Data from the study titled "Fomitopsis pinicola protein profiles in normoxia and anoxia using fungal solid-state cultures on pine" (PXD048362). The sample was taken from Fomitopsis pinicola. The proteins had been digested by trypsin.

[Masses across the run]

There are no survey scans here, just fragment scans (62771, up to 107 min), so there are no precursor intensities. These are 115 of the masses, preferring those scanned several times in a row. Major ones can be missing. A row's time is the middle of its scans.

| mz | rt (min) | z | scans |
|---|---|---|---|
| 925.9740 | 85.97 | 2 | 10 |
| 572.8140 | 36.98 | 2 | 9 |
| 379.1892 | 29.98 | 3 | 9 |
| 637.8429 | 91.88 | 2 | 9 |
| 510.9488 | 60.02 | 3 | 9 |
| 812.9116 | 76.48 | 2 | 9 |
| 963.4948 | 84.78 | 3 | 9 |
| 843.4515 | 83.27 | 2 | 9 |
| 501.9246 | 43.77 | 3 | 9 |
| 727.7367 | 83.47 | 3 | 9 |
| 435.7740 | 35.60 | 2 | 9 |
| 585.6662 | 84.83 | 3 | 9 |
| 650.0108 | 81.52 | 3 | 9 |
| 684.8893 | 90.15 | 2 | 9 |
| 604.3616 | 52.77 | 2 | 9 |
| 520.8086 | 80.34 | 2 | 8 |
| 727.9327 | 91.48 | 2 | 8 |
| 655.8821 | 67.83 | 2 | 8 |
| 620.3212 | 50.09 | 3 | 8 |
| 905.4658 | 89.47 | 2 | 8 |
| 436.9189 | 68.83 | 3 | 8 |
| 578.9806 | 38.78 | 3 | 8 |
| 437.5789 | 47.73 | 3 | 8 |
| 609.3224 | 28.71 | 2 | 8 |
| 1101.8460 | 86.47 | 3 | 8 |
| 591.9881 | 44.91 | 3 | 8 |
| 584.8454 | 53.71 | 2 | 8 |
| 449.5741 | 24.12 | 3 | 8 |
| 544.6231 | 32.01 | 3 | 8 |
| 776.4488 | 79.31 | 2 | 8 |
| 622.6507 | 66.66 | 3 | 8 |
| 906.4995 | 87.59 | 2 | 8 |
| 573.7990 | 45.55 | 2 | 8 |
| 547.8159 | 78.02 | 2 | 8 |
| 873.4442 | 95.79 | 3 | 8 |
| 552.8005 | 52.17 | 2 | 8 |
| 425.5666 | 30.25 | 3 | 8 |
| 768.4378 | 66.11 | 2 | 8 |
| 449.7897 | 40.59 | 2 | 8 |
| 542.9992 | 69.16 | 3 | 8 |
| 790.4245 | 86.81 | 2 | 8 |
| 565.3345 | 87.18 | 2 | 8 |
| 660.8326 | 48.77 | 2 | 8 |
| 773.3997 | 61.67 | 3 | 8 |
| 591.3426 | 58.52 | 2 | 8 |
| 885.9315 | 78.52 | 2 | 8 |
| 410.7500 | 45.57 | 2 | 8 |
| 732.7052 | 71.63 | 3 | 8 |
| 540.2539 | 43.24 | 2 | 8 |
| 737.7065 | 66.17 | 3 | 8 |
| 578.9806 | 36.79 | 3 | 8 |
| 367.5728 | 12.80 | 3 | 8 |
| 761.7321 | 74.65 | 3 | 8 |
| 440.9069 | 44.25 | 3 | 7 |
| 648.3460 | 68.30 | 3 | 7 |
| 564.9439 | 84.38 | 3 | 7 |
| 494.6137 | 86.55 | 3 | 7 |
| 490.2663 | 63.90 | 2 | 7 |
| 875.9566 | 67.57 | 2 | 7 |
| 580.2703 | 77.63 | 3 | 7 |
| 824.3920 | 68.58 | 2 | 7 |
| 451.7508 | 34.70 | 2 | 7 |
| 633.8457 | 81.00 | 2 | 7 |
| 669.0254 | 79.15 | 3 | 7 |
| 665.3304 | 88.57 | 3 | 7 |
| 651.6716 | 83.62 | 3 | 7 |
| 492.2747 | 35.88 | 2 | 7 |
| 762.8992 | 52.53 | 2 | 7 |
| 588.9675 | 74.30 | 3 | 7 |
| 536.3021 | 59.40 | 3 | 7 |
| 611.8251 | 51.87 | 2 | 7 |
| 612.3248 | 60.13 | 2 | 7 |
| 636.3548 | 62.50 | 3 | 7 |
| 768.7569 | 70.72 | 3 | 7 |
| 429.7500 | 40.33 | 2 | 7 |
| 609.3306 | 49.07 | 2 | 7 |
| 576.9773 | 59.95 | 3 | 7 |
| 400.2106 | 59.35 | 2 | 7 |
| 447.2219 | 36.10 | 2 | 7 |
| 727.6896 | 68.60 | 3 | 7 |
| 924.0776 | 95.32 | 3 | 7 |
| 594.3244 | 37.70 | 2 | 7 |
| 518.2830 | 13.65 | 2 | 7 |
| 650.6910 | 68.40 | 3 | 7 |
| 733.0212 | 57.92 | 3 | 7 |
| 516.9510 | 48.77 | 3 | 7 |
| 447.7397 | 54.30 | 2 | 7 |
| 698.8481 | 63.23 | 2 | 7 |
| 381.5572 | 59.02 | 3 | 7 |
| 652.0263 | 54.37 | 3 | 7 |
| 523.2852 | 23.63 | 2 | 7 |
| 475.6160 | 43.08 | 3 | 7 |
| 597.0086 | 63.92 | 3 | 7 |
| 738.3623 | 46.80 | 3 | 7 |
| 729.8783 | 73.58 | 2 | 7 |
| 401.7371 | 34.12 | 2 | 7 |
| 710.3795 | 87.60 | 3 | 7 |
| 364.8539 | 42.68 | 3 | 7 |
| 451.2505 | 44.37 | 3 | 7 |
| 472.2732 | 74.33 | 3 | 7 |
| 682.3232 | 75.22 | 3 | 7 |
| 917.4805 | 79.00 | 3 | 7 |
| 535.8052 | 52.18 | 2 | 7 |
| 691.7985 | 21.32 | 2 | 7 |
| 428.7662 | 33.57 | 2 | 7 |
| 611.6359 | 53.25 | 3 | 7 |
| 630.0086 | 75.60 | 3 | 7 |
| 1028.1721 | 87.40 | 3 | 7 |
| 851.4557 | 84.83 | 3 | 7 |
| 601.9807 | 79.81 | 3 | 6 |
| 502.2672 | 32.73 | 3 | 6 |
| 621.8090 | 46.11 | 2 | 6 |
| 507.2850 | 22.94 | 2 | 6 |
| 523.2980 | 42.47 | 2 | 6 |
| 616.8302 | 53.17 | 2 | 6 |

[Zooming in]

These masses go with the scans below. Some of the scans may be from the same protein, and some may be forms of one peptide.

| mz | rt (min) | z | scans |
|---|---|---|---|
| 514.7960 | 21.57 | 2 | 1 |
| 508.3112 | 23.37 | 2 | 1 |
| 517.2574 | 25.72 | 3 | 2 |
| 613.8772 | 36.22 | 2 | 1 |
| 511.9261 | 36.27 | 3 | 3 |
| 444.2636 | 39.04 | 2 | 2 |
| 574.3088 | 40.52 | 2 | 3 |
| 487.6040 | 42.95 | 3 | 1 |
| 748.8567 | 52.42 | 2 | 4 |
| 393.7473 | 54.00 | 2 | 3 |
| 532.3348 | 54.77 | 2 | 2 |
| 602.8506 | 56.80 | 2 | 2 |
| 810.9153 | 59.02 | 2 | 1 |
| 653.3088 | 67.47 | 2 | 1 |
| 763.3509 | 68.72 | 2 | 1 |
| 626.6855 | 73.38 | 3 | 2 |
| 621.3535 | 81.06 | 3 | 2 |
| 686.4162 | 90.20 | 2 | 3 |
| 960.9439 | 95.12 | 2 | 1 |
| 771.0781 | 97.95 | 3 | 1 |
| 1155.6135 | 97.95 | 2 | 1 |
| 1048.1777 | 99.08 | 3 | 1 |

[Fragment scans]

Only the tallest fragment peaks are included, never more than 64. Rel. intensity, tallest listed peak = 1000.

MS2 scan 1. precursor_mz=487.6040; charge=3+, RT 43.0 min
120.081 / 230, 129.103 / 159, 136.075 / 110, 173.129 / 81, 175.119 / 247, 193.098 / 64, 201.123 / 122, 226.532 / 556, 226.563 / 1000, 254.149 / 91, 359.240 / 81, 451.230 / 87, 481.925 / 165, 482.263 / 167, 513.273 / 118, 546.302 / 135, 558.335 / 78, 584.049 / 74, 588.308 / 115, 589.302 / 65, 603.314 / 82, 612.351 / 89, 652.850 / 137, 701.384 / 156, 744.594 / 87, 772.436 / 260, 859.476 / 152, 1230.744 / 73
Fragment matches: 175.119 y1 +R; 451.230 y3 +FE; 603.314 y10 2+; 652.850 y11 2+ +V; 513.273 b5; 612.351 b6 +V; 120.081 b2-NH3 2+; 481.925 prec-NH3 3+; 546.302 LERF internal; 482.263 prec-NH3 3+ 13C
What it could be:
* RVDAAVLERFER, 99%

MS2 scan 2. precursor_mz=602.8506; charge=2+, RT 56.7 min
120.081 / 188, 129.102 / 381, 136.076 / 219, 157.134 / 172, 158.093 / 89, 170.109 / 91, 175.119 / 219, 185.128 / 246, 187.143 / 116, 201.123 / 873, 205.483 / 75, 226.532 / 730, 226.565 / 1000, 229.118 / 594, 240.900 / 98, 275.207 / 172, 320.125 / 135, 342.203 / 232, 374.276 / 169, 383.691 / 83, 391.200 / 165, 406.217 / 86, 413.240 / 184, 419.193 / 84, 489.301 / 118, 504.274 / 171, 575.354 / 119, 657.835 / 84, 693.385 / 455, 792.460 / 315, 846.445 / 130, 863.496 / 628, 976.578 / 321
Fragment matches: 275.207 y2 +KK; 374.276 y3 +V; 489.301 y4 +D; 693.385 y6 +GF; 792.460 y7 +V; 863.496 y8 +A; 976.578 y9 +I; 229.118 b2 +DI; 342.203 b3 +I; 413.240 b4 +A; 129.102 y1-H2O; 201.123 a2; 157.134 IA-CO internal; 185.128 IA internal; 320.125 GFD internal; 419.193 VGFD internal; 120.081 immonium F
What it could be:
* DIIAVGFDVKK, 99%

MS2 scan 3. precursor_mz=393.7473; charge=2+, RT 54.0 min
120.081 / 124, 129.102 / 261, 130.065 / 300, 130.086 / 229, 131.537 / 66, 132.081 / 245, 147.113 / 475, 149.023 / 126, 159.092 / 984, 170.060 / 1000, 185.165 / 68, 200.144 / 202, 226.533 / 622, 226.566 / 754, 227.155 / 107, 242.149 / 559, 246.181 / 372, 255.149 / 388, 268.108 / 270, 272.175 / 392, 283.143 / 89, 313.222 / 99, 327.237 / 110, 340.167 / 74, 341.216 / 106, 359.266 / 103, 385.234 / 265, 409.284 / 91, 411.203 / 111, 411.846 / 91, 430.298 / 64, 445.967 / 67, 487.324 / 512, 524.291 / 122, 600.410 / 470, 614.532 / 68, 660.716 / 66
Fragment matches: 147.113 y1 +K; 246.181 y2 +V; 359.266 y3 +L; 430.298 y4 +A; 487.324 y5 +G; 600.410 y6 +L; 129.102 y1-H2O; 130.086 y1-NH3; 272.175 a2; 385.234 prec-NH3 2+; 242.149 LGA internal; 341.216 GALV internal; 159.092 immonium W
What it could be:
* WLGALVK, 99%

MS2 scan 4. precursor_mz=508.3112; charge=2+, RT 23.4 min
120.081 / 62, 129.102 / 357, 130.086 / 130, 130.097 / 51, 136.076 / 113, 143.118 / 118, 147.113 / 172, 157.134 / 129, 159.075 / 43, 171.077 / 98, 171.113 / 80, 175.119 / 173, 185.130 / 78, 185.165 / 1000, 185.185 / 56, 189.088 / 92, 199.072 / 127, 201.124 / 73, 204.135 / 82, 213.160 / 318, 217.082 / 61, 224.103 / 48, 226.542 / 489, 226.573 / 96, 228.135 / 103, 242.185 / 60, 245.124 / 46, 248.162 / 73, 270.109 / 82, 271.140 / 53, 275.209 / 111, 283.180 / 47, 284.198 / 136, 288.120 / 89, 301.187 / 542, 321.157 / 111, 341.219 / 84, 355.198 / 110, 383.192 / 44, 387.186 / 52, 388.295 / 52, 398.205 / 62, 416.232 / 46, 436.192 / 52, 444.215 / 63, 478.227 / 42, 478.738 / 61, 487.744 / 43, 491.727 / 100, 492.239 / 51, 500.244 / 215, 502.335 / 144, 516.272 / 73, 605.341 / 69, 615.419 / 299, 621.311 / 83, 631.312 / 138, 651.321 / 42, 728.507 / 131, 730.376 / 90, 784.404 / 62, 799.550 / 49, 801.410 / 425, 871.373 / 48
Fragment matches: 147.113 y1 +K; 275.209 y2 +K; 388.295 y3 +L; 502.335 y4 +N; 615.419 y5 +I; 728.507 y6 +I; 799.550 y7 +A; 217.082 b2 +ES; 288.120 b3 +A; 129.102 y1-H2O; 130.086 y1-NH3; 199.072 b2-H2O; 270.109 b3-H2O; 383.192 b4-H2O; 189.088 a2
What it could be:
* ESAIINLKK, 99%
Apparently also in the isolation window: VIAVDTNPGK (2+, m/z 507.28): 204.135 y2; 213.160 b2; 284.198 b3; 301.187 y3; 730.376 y7; 801.410 y8

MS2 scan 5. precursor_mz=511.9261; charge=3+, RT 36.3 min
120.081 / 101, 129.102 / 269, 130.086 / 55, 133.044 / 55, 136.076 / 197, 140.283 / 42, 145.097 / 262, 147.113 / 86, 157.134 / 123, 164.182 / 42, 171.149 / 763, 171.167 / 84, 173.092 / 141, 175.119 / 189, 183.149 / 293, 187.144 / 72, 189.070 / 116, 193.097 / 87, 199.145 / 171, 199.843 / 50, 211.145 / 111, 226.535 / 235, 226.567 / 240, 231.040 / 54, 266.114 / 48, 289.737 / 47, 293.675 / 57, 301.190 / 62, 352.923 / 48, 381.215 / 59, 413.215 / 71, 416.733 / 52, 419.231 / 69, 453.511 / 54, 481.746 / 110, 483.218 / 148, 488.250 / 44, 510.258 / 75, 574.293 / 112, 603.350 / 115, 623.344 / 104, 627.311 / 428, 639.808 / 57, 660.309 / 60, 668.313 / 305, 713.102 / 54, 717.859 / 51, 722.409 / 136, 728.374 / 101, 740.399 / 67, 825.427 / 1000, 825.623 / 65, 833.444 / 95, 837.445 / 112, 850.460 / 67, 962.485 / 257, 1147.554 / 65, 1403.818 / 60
Fragment matches: 175.119 y1 +R; 728.374 y5; 825.427 y6 +P; 413.215 y6 2+; 962.485 y7 +H; 481.746 y7 2+; 1147.554 y9 +GQ; 574.293 y9 2+; 639.808 y10 2+ +M; 668.313 y11 2+ +G; 717.859 y12 2+ +V; 199.145 b2 +VV; 171.149 a2; 189.070 GM internal; 488.250 PNYL internal; 136.076 immonium Y
What it could be:
* VVGMGQHPNYLYR, 99%
Apparently also in the isolation window: TAQVIESFK (2+, m/z 511.78): 147.113 y1; 173.092 b2; 381.215 y3; 510.258 y4; 623.344 y5; 722.409 y6

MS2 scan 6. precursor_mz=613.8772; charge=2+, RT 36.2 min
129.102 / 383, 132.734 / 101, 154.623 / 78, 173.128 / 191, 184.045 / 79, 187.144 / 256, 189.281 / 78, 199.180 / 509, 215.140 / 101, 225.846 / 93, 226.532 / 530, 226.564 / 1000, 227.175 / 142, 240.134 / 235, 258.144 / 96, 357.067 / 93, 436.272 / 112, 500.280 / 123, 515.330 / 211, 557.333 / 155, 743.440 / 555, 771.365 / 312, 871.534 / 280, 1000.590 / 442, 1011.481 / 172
Fragment matches: 515.330 y4; 743.440 y6 +EV; 871.534 y7 +K; 436.272 y7 2+; 1000.590 y8 +E; 557.333 y9 2+ +L; 227.175 b2 +LL; 199.180 a2
What it could be:
* LLEKEVILNR, 99%

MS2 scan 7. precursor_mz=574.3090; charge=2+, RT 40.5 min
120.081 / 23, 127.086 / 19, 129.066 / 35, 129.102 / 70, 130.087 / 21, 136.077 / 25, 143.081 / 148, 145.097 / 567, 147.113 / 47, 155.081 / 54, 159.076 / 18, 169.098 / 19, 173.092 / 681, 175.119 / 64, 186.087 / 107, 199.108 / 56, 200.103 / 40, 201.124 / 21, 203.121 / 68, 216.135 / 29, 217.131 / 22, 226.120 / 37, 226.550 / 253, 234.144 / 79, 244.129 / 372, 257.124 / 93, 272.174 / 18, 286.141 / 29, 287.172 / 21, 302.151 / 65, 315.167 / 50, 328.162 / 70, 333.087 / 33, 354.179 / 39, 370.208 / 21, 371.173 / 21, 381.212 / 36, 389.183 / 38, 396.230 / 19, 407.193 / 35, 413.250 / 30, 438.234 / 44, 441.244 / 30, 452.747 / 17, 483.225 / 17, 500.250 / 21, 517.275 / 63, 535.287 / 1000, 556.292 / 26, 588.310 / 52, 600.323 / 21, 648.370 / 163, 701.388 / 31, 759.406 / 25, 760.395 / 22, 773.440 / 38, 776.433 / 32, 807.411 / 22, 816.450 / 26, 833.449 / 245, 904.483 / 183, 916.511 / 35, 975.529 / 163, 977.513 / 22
Fragment matches: 147.113 y1 +K; 234.144 y2 +S; 381.212 y3 +F; 438.234 y4 +G; 535.287 y5 +P; 648.370 y6 +I; 776.433 y7 +Q; 833.449 y8 +G; 904.483 y9 +A; 452.747 y9 2+; 975.529 y10 +A; 173.092 b2 +TA; 244.129 b3 +A; 315.167 b4 +A; 500.250 b6 +GQ; 129.102 y1-H2O; 130.087 y1-NH3; 517.275 y5-H2O; 759.406 y7-NH3; 155.081 b2-H2O; 226.120 b3-H2O; 354.179 b5-H2O; 483.225 b6-NH3; 145.097 a2; 216.135 a3; 287.172 a4; 129.066 AG internal; 143.081 AA internal; 186.087 GQ internal; 200.103 AAG internal; 257.124 AGQ internal; 302.151 PGF internal; 328.162 AAGQ internal; 370.208 AGQI internal; 389.183 PGFS internal; 120.081 immonium F
What it could be:
* TAAAGQIPGFSK, 99%

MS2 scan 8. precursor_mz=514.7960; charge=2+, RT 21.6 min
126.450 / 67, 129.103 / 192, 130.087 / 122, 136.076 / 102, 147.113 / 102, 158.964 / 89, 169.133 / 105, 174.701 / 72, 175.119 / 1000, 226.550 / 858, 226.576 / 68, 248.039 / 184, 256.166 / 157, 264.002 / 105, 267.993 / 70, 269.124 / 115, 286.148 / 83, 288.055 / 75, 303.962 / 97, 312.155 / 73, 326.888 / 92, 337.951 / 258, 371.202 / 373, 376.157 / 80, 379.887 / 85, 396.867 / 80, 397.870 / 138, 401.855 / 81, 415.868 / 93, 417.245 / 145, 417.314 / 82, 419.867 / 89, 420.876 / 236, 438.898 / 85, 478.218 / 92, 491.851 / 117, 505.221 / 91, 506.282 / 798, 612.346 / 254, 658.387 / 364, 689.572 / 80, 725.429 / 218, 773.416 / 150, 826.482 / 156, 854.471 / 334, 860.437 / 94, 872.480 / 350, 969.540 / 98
Fragment matches: 175.119 y1 +R; 417.245 y3 +LE; 658.387 y6 +AAV; 773.416 y7 +D; 872.480 y8 +V; 371.202 b3 +RVD; 612.346 b6 +AAV; 725.429 b7 +L; 854.471 b8 +E; 286.148 y2-H2O; 826.482 a8; 506.282 prec-NH3 2+
What it could be:
* RVDAAVLER, 99%

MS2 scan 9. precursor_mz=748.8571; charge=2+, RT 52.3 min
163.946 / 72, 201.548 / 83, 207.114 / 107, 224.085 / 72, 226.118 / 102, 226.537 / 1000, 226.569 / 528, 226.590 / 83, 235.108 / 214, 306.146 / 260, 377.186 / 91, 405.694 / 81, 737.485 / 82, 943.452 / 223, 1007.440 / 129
Fragment matches: 1007.440 y9; 235.108 b2 +SF; 306.146 b3 +A; 377.186 b4 +A; 943.452 y9-CH4SO; 207.114 a2
What it could be:
* SFAALGTDDTPM[+15.9949]VR, 90%

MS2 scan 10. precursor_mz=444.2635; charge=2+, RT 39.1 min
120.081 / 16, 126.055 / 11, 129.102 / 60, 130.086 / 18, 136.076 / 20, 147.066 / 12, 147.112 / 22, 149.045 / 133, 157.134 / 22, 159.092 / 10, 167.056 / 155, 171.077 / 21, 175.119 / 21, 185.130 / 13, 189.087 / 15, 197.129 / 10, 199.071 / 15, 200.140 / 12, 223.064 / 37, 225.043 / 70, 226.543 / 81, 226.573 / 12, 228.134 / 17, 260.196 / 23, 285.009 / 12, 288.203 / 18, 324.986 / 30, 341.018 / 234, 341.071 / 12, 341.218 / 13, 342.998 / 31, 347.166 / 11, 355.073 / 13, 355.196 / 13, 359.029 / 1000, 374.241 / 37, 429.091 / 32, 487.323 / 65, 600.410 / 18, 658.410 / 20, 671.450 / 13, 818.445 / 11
Against scan 4, this peptide measures about 128.10 Da lighter. The peaks in common include scan 4's y1. Shifted by that mass: that scan's y3 to 260.196 (y2 here), y4 to 374.241 (y3 here), y5 to 487.323 (y4 here), y6 to 600.410 (y5 here), y7 to 671.450 (y6 here).
Fragment matches: 147.112 y1 +K; 260.196 y2 +L; 374.241 y3 +N; 487.323 y4 +I; 600.410 y5 +I; 671.450 y6 +A; 129.102 y1-H2O; 130.086 y1-NH3; 199.071 b2-H2O; 189.087 a2
What it could be:
* ESAIINLK, 90%

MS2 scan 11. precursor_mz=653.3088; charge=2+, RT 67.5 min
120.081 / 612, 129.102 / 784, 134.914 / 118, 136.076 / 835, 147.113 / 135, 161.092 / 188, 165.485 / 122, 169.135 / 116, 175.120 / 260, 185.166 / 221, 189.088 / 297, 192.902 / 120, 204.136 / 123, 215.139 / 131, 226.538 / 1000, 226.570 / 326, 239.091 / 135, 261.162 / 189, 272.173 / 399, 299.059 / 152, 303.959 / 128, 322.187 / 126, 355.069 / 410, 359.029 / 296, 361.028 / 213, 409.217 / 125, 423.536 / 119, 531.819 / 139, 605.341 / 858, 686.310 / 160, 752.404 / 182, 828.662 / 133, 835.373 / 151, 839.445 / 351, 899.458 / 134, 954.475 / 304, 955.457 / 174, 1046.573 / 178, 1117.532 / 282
Fragment matches: 175.120 y1 +R; 322.187 y2 +F; 409.217 y3 +S; 605.341 y5 +PV; 752.404 y6 +F; 839.445 y7 +S; 954.475 y8 +D; 1117.532 y9 +Y; 189.088 b2 +TS; 161.092 a2; 120.081 immonium F; 136.076 immonium Y
What it could be:
* TSYDSFPVSFR, 99%

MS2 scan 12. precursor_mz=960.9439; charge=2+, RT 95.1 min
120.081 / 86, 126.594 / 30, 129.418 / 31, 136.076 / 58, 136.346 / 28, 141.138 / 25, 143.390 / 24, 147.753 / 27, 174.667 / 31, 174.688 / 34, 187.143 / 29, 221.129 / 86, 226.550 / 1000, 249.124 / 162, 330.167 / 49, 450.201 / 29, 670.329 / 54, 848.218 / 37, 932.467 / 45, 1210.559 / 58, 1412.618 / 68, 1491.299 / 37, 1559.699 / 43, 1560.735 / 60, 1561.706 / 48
Fragment matches: 670.329 y6; 932.467 y8 +YV; 1210.559 y10 +YD; 1412.618 y12 +SD; 1559.699 y13 +F; 249.124 b2 +TF; 221.129 a2; 120.081 immonium F; 136.076 immonium Y
What it could be:
* TFIFSDYDYVGGAFYR, 90%

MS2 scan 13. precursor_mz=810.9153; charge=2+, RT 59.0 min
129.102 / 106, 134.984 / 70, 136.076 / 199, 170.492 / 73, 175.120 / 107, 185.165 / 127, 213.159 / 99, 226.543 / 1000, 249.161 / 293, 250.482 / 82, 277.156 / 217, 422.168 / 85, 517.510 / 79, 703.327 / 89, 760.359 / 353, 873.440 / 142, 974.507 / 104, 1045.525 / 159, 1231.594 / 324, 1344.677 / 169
Fragment matches: 175.120 y1 +R; 703.327 y6; 760.359 y7 +G; 873.440 y8 +I; 974.507 y9 +T; 1045.525 y10 +A; 1231.594 y12 +GE; 1344.677 y13 +I; 277.156 b2 +YI; 249.161 a2; 136.076 immonium Y
What it could be:
* YIIGEATIGEAAEQR, 99%

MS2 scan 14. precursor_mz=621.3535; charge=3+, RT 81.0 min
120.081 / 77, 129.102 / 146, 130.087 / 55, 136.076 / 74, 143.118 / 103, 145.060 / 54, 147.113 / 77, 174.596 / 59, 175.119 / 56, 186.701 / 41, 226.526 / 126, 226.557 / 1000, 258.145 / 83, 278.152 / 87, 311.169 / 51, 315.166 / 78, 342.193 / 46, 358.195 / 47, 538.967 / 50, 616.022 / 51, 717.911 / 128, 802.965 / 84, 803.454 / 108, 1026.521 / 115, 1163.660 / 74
Fragment matches: 147.113 y1 +K; 278.152 y2 +M; 1163.660 y10; 717.911 y13 2+ +TGL; 802.965 y15 2+ +GI; 145.060 b2 +SG; 258.145 b3 +I; 315.166 b4 +G; 129.102 y1-H2O; 130.087 y1-NH3; 120.081 immonium F
What it could be:
* SGIGITGLGTFKPELIMK, 90%

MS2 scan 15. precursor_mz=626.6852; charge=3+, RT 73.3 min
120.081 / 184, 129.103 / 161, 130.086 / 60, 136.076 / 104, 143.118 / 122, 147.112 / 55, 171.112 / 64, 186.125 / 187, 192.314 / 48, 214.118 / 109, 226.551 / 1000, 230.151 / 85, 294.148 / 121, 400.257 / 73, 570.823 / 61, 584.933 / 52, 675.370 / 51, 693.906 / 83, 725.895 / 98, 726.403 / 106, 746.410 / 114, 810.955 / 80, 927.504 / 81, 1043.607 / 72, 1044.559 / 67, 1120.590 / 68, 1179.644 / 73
Compared with scan 14, the neutral mass is about 16.00 Da heavier. The peaks in common include scan 14's y1. Moved by the same mass, divided by the ion's charge: scan 14's y2 to 294.148, y10 to 1179.644, y13 2+ to 725.895, y15 2+ to 810.955.
Fragment matches: 147.112 y1 +K; 294.148 y2 +M[+15.9949]; 746.410 y6; 1179.644 y10; 675.370 y12 2+ +GL; 725.895 y13 2+ +T; 810.955 y15 2+ +GI; 129.103 y1-H2O; 130.086 y1-NH3; 693.906 y13-CH4SO 2+; 230.151 a3; 120.081 immonium F; 726.403 y13 2+ 13C
What it could be:
* SGIGITGLGTFKPELIM[+15.9949]K, 90%

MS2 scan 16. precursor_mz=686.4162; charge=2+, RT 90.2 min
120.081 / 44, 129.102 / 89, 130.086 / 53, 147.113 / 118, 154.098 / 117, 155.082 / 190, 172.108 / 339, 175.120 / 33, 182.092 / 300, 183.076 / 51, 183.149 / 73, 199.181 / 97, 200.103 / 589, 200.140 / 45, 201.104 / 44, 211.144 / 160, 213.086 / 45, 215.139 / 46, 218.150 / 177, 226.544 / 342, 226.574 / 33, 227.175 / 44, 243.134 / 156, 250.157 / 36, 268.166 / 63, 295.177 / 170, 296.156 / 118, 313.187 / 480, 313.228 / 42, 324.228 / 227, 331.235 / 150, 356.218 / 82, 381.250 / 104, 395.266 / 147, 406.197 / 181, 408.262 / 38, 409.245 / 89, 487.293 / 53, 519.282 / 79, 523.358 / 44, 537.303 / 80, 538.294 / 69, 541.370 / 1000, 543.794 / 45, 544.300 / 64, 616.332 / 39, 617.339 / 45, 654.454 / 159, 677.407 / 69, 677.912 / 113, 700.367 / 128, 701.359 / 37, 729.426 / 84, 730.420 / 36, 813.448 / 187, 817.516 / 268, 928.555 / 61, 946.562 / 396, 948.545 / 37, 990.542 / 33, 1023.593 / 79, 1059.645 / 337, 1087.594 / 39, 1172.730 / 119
Fragment matches: 147.113 y1 +K; 218.150 y2 +A; 331.235 y3 +L; 541.370 y5 +PL; 654.454 y6 +I; 817.516 y7 +Y; 946.562 y8 +E; 1059.645 y9 +I; 1172.730 y10 +I; 200.103 b2 +QA; 313.187 b3 +I; 129.102 y1-H2O; 130.086 y1-NH3; 200.140 y2-H2O; 928.555 y8-H2O; 182.092 b2-H2O; 183.076 b2-NH3; 295.177 b3-H2O; 408.262 b4-H2O; 409.245 b4-NH3; 537.303 b5-H2O; 700.367 b6-H2O; 813.448 b7-H2O; 1023.593 b9-H2O; 172.108 a2; 677.407 prec-H2O 2+; 183.149 IP-CO internal; 199.181 II-CO internal; 211.144 IP internal; 215.139 IE-CO internal; 227.175 II internal; 243.134 IE internal; 324.228 IPL internal; 356.218 IIE internal; 395.266 PLLA internal; 406.197 IEY internal; 487.293 YIPL internal; 519.282 IIEY internal; 201.104 b2 13C; 677.912 prec-H2O 2+ 13C
What it could be:
* QAIIEYIPLLAK, 99%

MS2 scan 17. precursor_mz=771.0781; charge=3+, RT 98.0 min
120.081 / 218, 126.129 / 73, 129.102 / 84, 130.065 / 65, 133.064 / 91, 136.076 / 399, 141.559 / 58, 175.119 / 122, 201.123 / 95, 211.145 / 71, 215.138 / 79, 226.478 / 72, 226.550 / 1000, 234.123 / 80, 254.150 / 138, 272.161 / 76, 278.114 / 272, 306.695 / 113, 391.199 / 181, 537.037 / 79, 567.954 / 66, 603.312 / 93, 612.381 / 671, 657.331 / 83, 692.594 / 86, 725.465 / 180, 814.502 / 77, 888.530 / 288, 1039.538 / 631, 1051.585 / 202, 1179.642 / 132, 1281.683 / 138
Fragment matches: 175.119 y1 +R; 612.381 y5; 306.695 y5 2+; 725.465 y6 +I; 888.530 y7 +Y; 1051.585 y8 +Y; 1179.642 y9 +Q; 201.123 b2 +IS; 272.161 b3 +A; 254.150 b3-H2O; 211.145 IP internal; 136.076 immonium Y
What it could be:
* ISAVMSTAQIEQYYIPLLNR at M+1, 90%

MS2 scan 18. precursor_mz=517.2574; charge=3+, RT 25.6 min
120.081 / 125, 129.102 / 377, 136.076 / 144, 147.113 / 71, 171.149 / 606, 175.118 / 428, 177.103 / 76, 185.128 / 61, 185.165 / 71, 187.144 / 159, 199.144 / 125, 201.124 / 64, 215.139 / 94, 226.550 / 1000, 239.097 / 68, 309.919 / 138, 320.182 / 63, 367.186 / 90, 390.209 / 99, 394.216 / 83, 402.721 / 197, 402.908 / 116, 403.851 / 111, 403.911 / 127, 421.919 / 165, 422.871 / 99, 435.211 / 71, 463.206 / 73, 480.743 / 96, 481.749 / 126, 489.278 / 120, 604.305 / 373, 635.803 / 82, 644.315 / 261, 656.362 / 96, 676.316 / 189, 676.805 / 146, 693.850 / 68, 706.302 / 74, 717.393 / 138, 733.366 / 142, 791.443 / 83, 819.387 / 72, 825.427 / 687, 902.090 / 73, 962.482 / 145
Relative to scan 5, this peptide measures about 15.99 Da heavier. Recurring here: scan 5's b2, y1, y6, y7 and y7 2+. Shifted by that mass, divided by the ion's charge: that scan's y11 2+ to 676.316.
Fragment matches: 175.118 y1 +R; 825.427 y6; 962.482 y7 +H; 481.749 y7 2+; 676.316 y11 2+; 199.144 b2 +VV; 644.315 y11-CH4SO 2+; 171.149 a2; 136.076 immonium Y
What it could be:
* VVGM[+15.9949]GQHPNYLYR, 90%

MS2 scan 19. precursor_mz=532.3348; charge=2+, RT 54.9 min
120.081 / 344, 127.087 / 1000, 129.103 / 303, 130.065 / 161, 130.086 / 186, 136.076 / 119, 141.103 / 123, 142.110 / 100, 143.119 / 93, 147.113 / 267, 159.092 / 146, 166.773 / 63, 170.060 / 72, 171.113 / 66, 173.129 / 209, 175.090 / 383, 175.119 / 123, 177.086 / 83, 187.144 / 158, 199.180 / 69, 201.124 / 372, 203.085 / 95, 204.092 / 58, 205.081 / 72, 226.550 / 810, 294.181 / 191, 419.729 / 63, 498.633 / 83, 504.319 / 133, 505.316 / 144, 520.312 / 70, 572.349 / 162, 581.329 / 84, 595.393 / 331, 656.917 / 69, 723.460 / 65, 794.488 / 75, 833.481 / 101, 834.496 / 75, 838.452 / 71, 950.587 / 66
Fragment matches: 175.119 y1 +R; 595.393 y5; 723.460 y6 +Q; 794.488 y7 +A; 950.587 y9 +GV; 171.113 b2 +LG; 143.119 a2
What it could be:
* LGVAQPPLLR, 90%

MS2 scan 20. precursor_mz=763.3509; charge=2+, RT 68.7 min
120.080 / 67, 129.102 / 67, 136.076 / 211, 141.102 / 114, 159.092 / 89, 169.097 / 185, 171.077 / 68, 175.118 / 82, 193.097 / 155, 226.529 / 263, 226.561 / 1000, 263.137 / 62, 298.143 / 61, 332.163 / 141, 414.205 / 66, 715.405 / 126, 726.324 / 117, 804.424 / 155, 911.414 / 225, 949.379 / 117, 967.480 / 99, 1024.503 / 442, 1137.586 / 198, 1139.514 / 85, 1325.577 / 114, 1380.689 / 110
Fragment matches: 175.118 y1 +R; 726.324 y6; 911.414 y8 +NA; 1024.503 y9 +I; 1139.514 y10 +D; 1325.577 y12 +DA; 298.143 b3-H2O; 120.080 immonium F
What it could be:
* VTDADINAFMDASR, 90%
Apparently also in the isolation window: GYPAYVTSAGWLGYSDEKVAR (3+, m/z 764.04): 804.424 y7; 967.480 y8; 1137.586 y10; 1380.689 y12

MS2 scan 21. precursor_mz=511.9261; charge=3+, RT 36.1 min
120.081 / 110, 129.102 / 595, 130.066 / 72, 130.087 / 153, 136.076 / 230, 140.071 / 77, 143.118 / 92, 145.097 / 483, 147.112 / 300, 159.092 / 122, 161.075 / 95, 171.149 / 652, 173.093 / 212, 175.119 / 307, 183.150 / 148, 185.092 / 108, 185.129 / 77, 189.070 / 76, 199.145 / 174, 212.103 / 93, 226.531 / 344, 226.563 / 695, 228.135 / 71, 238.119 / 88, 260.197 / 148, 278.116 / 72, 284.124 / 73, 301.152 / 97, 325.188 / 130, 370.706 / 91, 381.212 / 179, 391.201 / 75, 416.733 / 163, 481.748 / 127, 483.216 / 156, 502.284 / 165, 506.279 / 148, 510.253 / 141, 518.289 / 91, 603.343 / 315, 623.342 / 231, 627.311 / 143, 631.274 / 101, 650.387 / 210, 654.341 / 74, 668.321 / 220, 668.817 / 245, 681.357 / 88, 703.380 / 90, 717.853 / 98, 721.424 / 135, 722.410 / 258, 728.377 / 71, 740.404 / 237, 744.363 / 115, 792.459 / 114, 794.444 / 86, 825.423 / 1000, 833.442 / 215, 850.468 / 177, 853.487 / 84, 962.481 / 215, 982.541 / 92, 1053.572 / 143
The same precursor as scan 5 and at about the same time. The peaks in common include that scan's b2, y1, y5, y6, y7, y7 2+, y11 2+ and y12 2+.
Fragment matches: 175.119 y1 +R; 728.377 y5; 825.423 y6 +P; 962.481 y7 +H; 481.748 y7 2+; 668.321 y11 2+; 717.853 y12 2+ +V; 199.145 b2 +VV; 171.149 a2; 391.201 NYL internal; 136.076 immonium Y; 668.817 y11 2+ 13C
What it could be:
* VVGMGQHPNYLYR, 99%
Apparently also in the isolation window: TAQVIESFK (2+, m/z 511.78): 147.112 y1; 173.093 b2; 301.152 b3; 381.212 y3; 623.342 y5; 722.410 y6; 850.468 y7

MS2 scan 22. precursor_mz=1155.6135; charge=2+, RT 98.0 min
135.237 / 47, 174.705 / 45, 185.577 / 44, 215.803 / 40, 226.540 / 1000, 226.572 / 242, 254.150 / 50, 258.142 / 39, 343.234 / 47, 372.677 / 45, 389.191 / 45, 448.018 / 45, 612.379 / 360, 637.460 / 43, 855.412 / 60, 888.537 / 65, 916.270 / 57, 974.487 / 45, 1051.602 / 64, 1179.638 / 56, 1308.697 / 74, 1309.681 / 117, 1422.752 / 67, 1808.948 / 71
Fragment matches: 612.379 y5; 888.537 y7 +YI; 1051.602 y8 +Y; 1179.638 y9 +Q; 1308.697 y10 +E; 1808.948 y15; 254.150 b3-H2O; 258.142 SAV internal
What it could be:
* ISAVMSTAQIEQYYIPLLNR, 90%

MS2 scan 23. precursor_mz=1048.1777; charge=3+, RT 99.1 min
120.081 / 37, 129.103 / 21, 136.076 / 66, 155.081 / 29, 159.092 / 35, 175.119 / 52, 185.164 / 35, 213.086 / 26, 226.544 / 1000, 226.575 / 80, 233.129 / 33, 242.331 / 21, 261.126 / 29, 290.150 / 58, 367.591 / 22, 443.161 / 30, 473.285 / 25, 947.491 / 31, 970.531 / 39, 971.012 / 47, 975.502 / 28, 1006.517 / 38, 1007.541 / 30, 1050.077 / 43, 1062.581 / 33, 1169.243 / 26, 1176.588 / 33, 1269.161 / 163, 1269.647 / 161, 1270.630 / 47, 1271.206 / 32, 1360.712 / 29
Fragment matches: 175.119 y1 +R; 473.285 y4 +VQA; 1062.581 y19 2+; 1269.161 y23 2+; 443.161 b4; 136.076 immonium Y
What it could be:
* [+42.0106]-MDPGYPSNDIAPIAILMDELRAEDVQAR, 60%
* another sequence or form, 40%

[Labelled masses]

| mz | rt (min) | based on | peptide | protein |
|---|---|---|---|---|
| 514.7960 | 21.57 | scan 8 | RVDAAVLER | Tryptophan--tRNA ligase, cytoplasmic (S8E1C6) |
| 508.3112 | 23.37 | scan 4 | ESAIINLKK | ARM repeat-containing protein (S8FSW9) |
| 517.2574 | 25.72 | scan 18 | VVGM[+15.9949]GQHPNYLYR | ARM repeat-containing protein (S8FSW9) |
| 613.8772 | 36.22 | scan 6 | LLEKEVILNR | ARM repeat-containing protein (S8FSW9) |
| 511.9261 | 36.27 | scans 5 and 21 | VVGMGQHPNYLYR | ARM repeat-containing protein (S8FSW9) |
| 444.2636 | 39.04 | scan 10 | ESAIINLK | ARM repeat-containing protein (S8FSW9) |
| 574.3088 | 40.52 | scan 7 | TAAAGQIPGFSK | ARM repeat-containing protein (S8FSW9) |
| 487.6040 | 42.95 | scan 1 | RVDAAVLERFER | Tryptophan--tRNA ligase, cytoplasmic (S8E1C6) |
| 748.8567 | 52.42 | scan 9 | SFAALGTDDTPM[+15.9949]VR | ARM repeat-containing protein (S8FSW9) |
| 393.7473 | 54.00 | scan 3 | WLGALVK | ARM repeat-containing protein (S8FSW9) |
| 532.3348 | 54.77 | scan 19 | LGVAQPPLLR | CBS domain-containing protein (S8G1U0) |
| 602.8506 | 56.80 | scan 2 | DIIAVGFDVKK | Tryptophan--tRNA ligase, cytoplasmic (S8E1C6) |
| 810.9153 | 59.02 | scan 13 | YIIGEATIGEAAEQR | CBS domain-containing protein (S8G1U0) |
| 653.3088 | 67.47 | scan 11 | TSYDSFPVSFR | CBS domain-containing protein (S8G1U0) |
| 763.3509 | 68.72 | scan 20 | VTDADINAFMDASR | Tryptophan--tRNA ligase, cytoplasmic (S8E1C6) |
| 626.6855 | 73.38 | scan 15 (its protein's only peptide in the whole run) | SGIGITGLGTFKPELIM[+15.9949]K | V-type proton ATPase proteolipid subunit (S8EJA2) (rests on one peptide) |
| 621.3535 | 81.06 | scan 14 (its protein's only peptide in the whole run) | SGIGITGLGTFKPELIMK | V-type proton ATPase proteolipid subunit (S8EJA2) (rests on one peptide) |
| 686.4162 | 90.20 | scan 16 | QAIIEYIPLLAK | ARM repeat-containing protein (S8FSW9) |
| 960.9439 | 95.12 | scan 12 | TFIFSDYDYVGGAFYR | Tryptophan--tRNA ligase, cytoplasmic (S8E1C6) |
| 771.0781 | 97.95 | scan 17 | ISAVMSTAQIEQYYIPLLNR at M+1 | ARM repeat-containing protein (S8FSW9) |
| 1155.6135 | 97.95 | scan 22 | ISAVMSTAQIEQYYIPLLNR | ARM repeat-containing protein (S8FSW9) |
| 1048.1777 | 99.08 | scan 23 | [+42.0106]-MDPGYPSNDIAPIAILMDELRAEDVQAR (uncertain) | ARM repeat-containing protein (S8FSW9), if the peptide is right |

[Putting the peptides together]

- Scans 1, 2, 8, 12 and 20: 5 peptides of Tryptophan--tRNA ligase, cytoplasmic (FOMPIDRAFT_1148727, S8E1C6, Fomitopsis schrenkii). These scans cover residues 88-99, 199-225 and 428-441 of its 456 residues.
- Scans 3, 4, 5, 6, 7, 9, 10, 16, 17, 18, 21 and 22: 9 peptides of ARM repeat-containing protein (FOMPIDRAFT_1021981, S8FSW9, Fomitopsis schrenkii). These scans cover residues 116-135, 170-183, 189-195, 301-322, 418-429, 457-465 and 483-495 of its 593 residues. Scan 23 may belong here too.
- Scans 11, 13 and 19: 3 peptides of CBS domain-containing protein (FOMPIDRAFT_1113854, S8G1U0, Fomitopsis schrenkii). These scans cover residues 48-58, 132-141 and 352-366 of its 430 residues.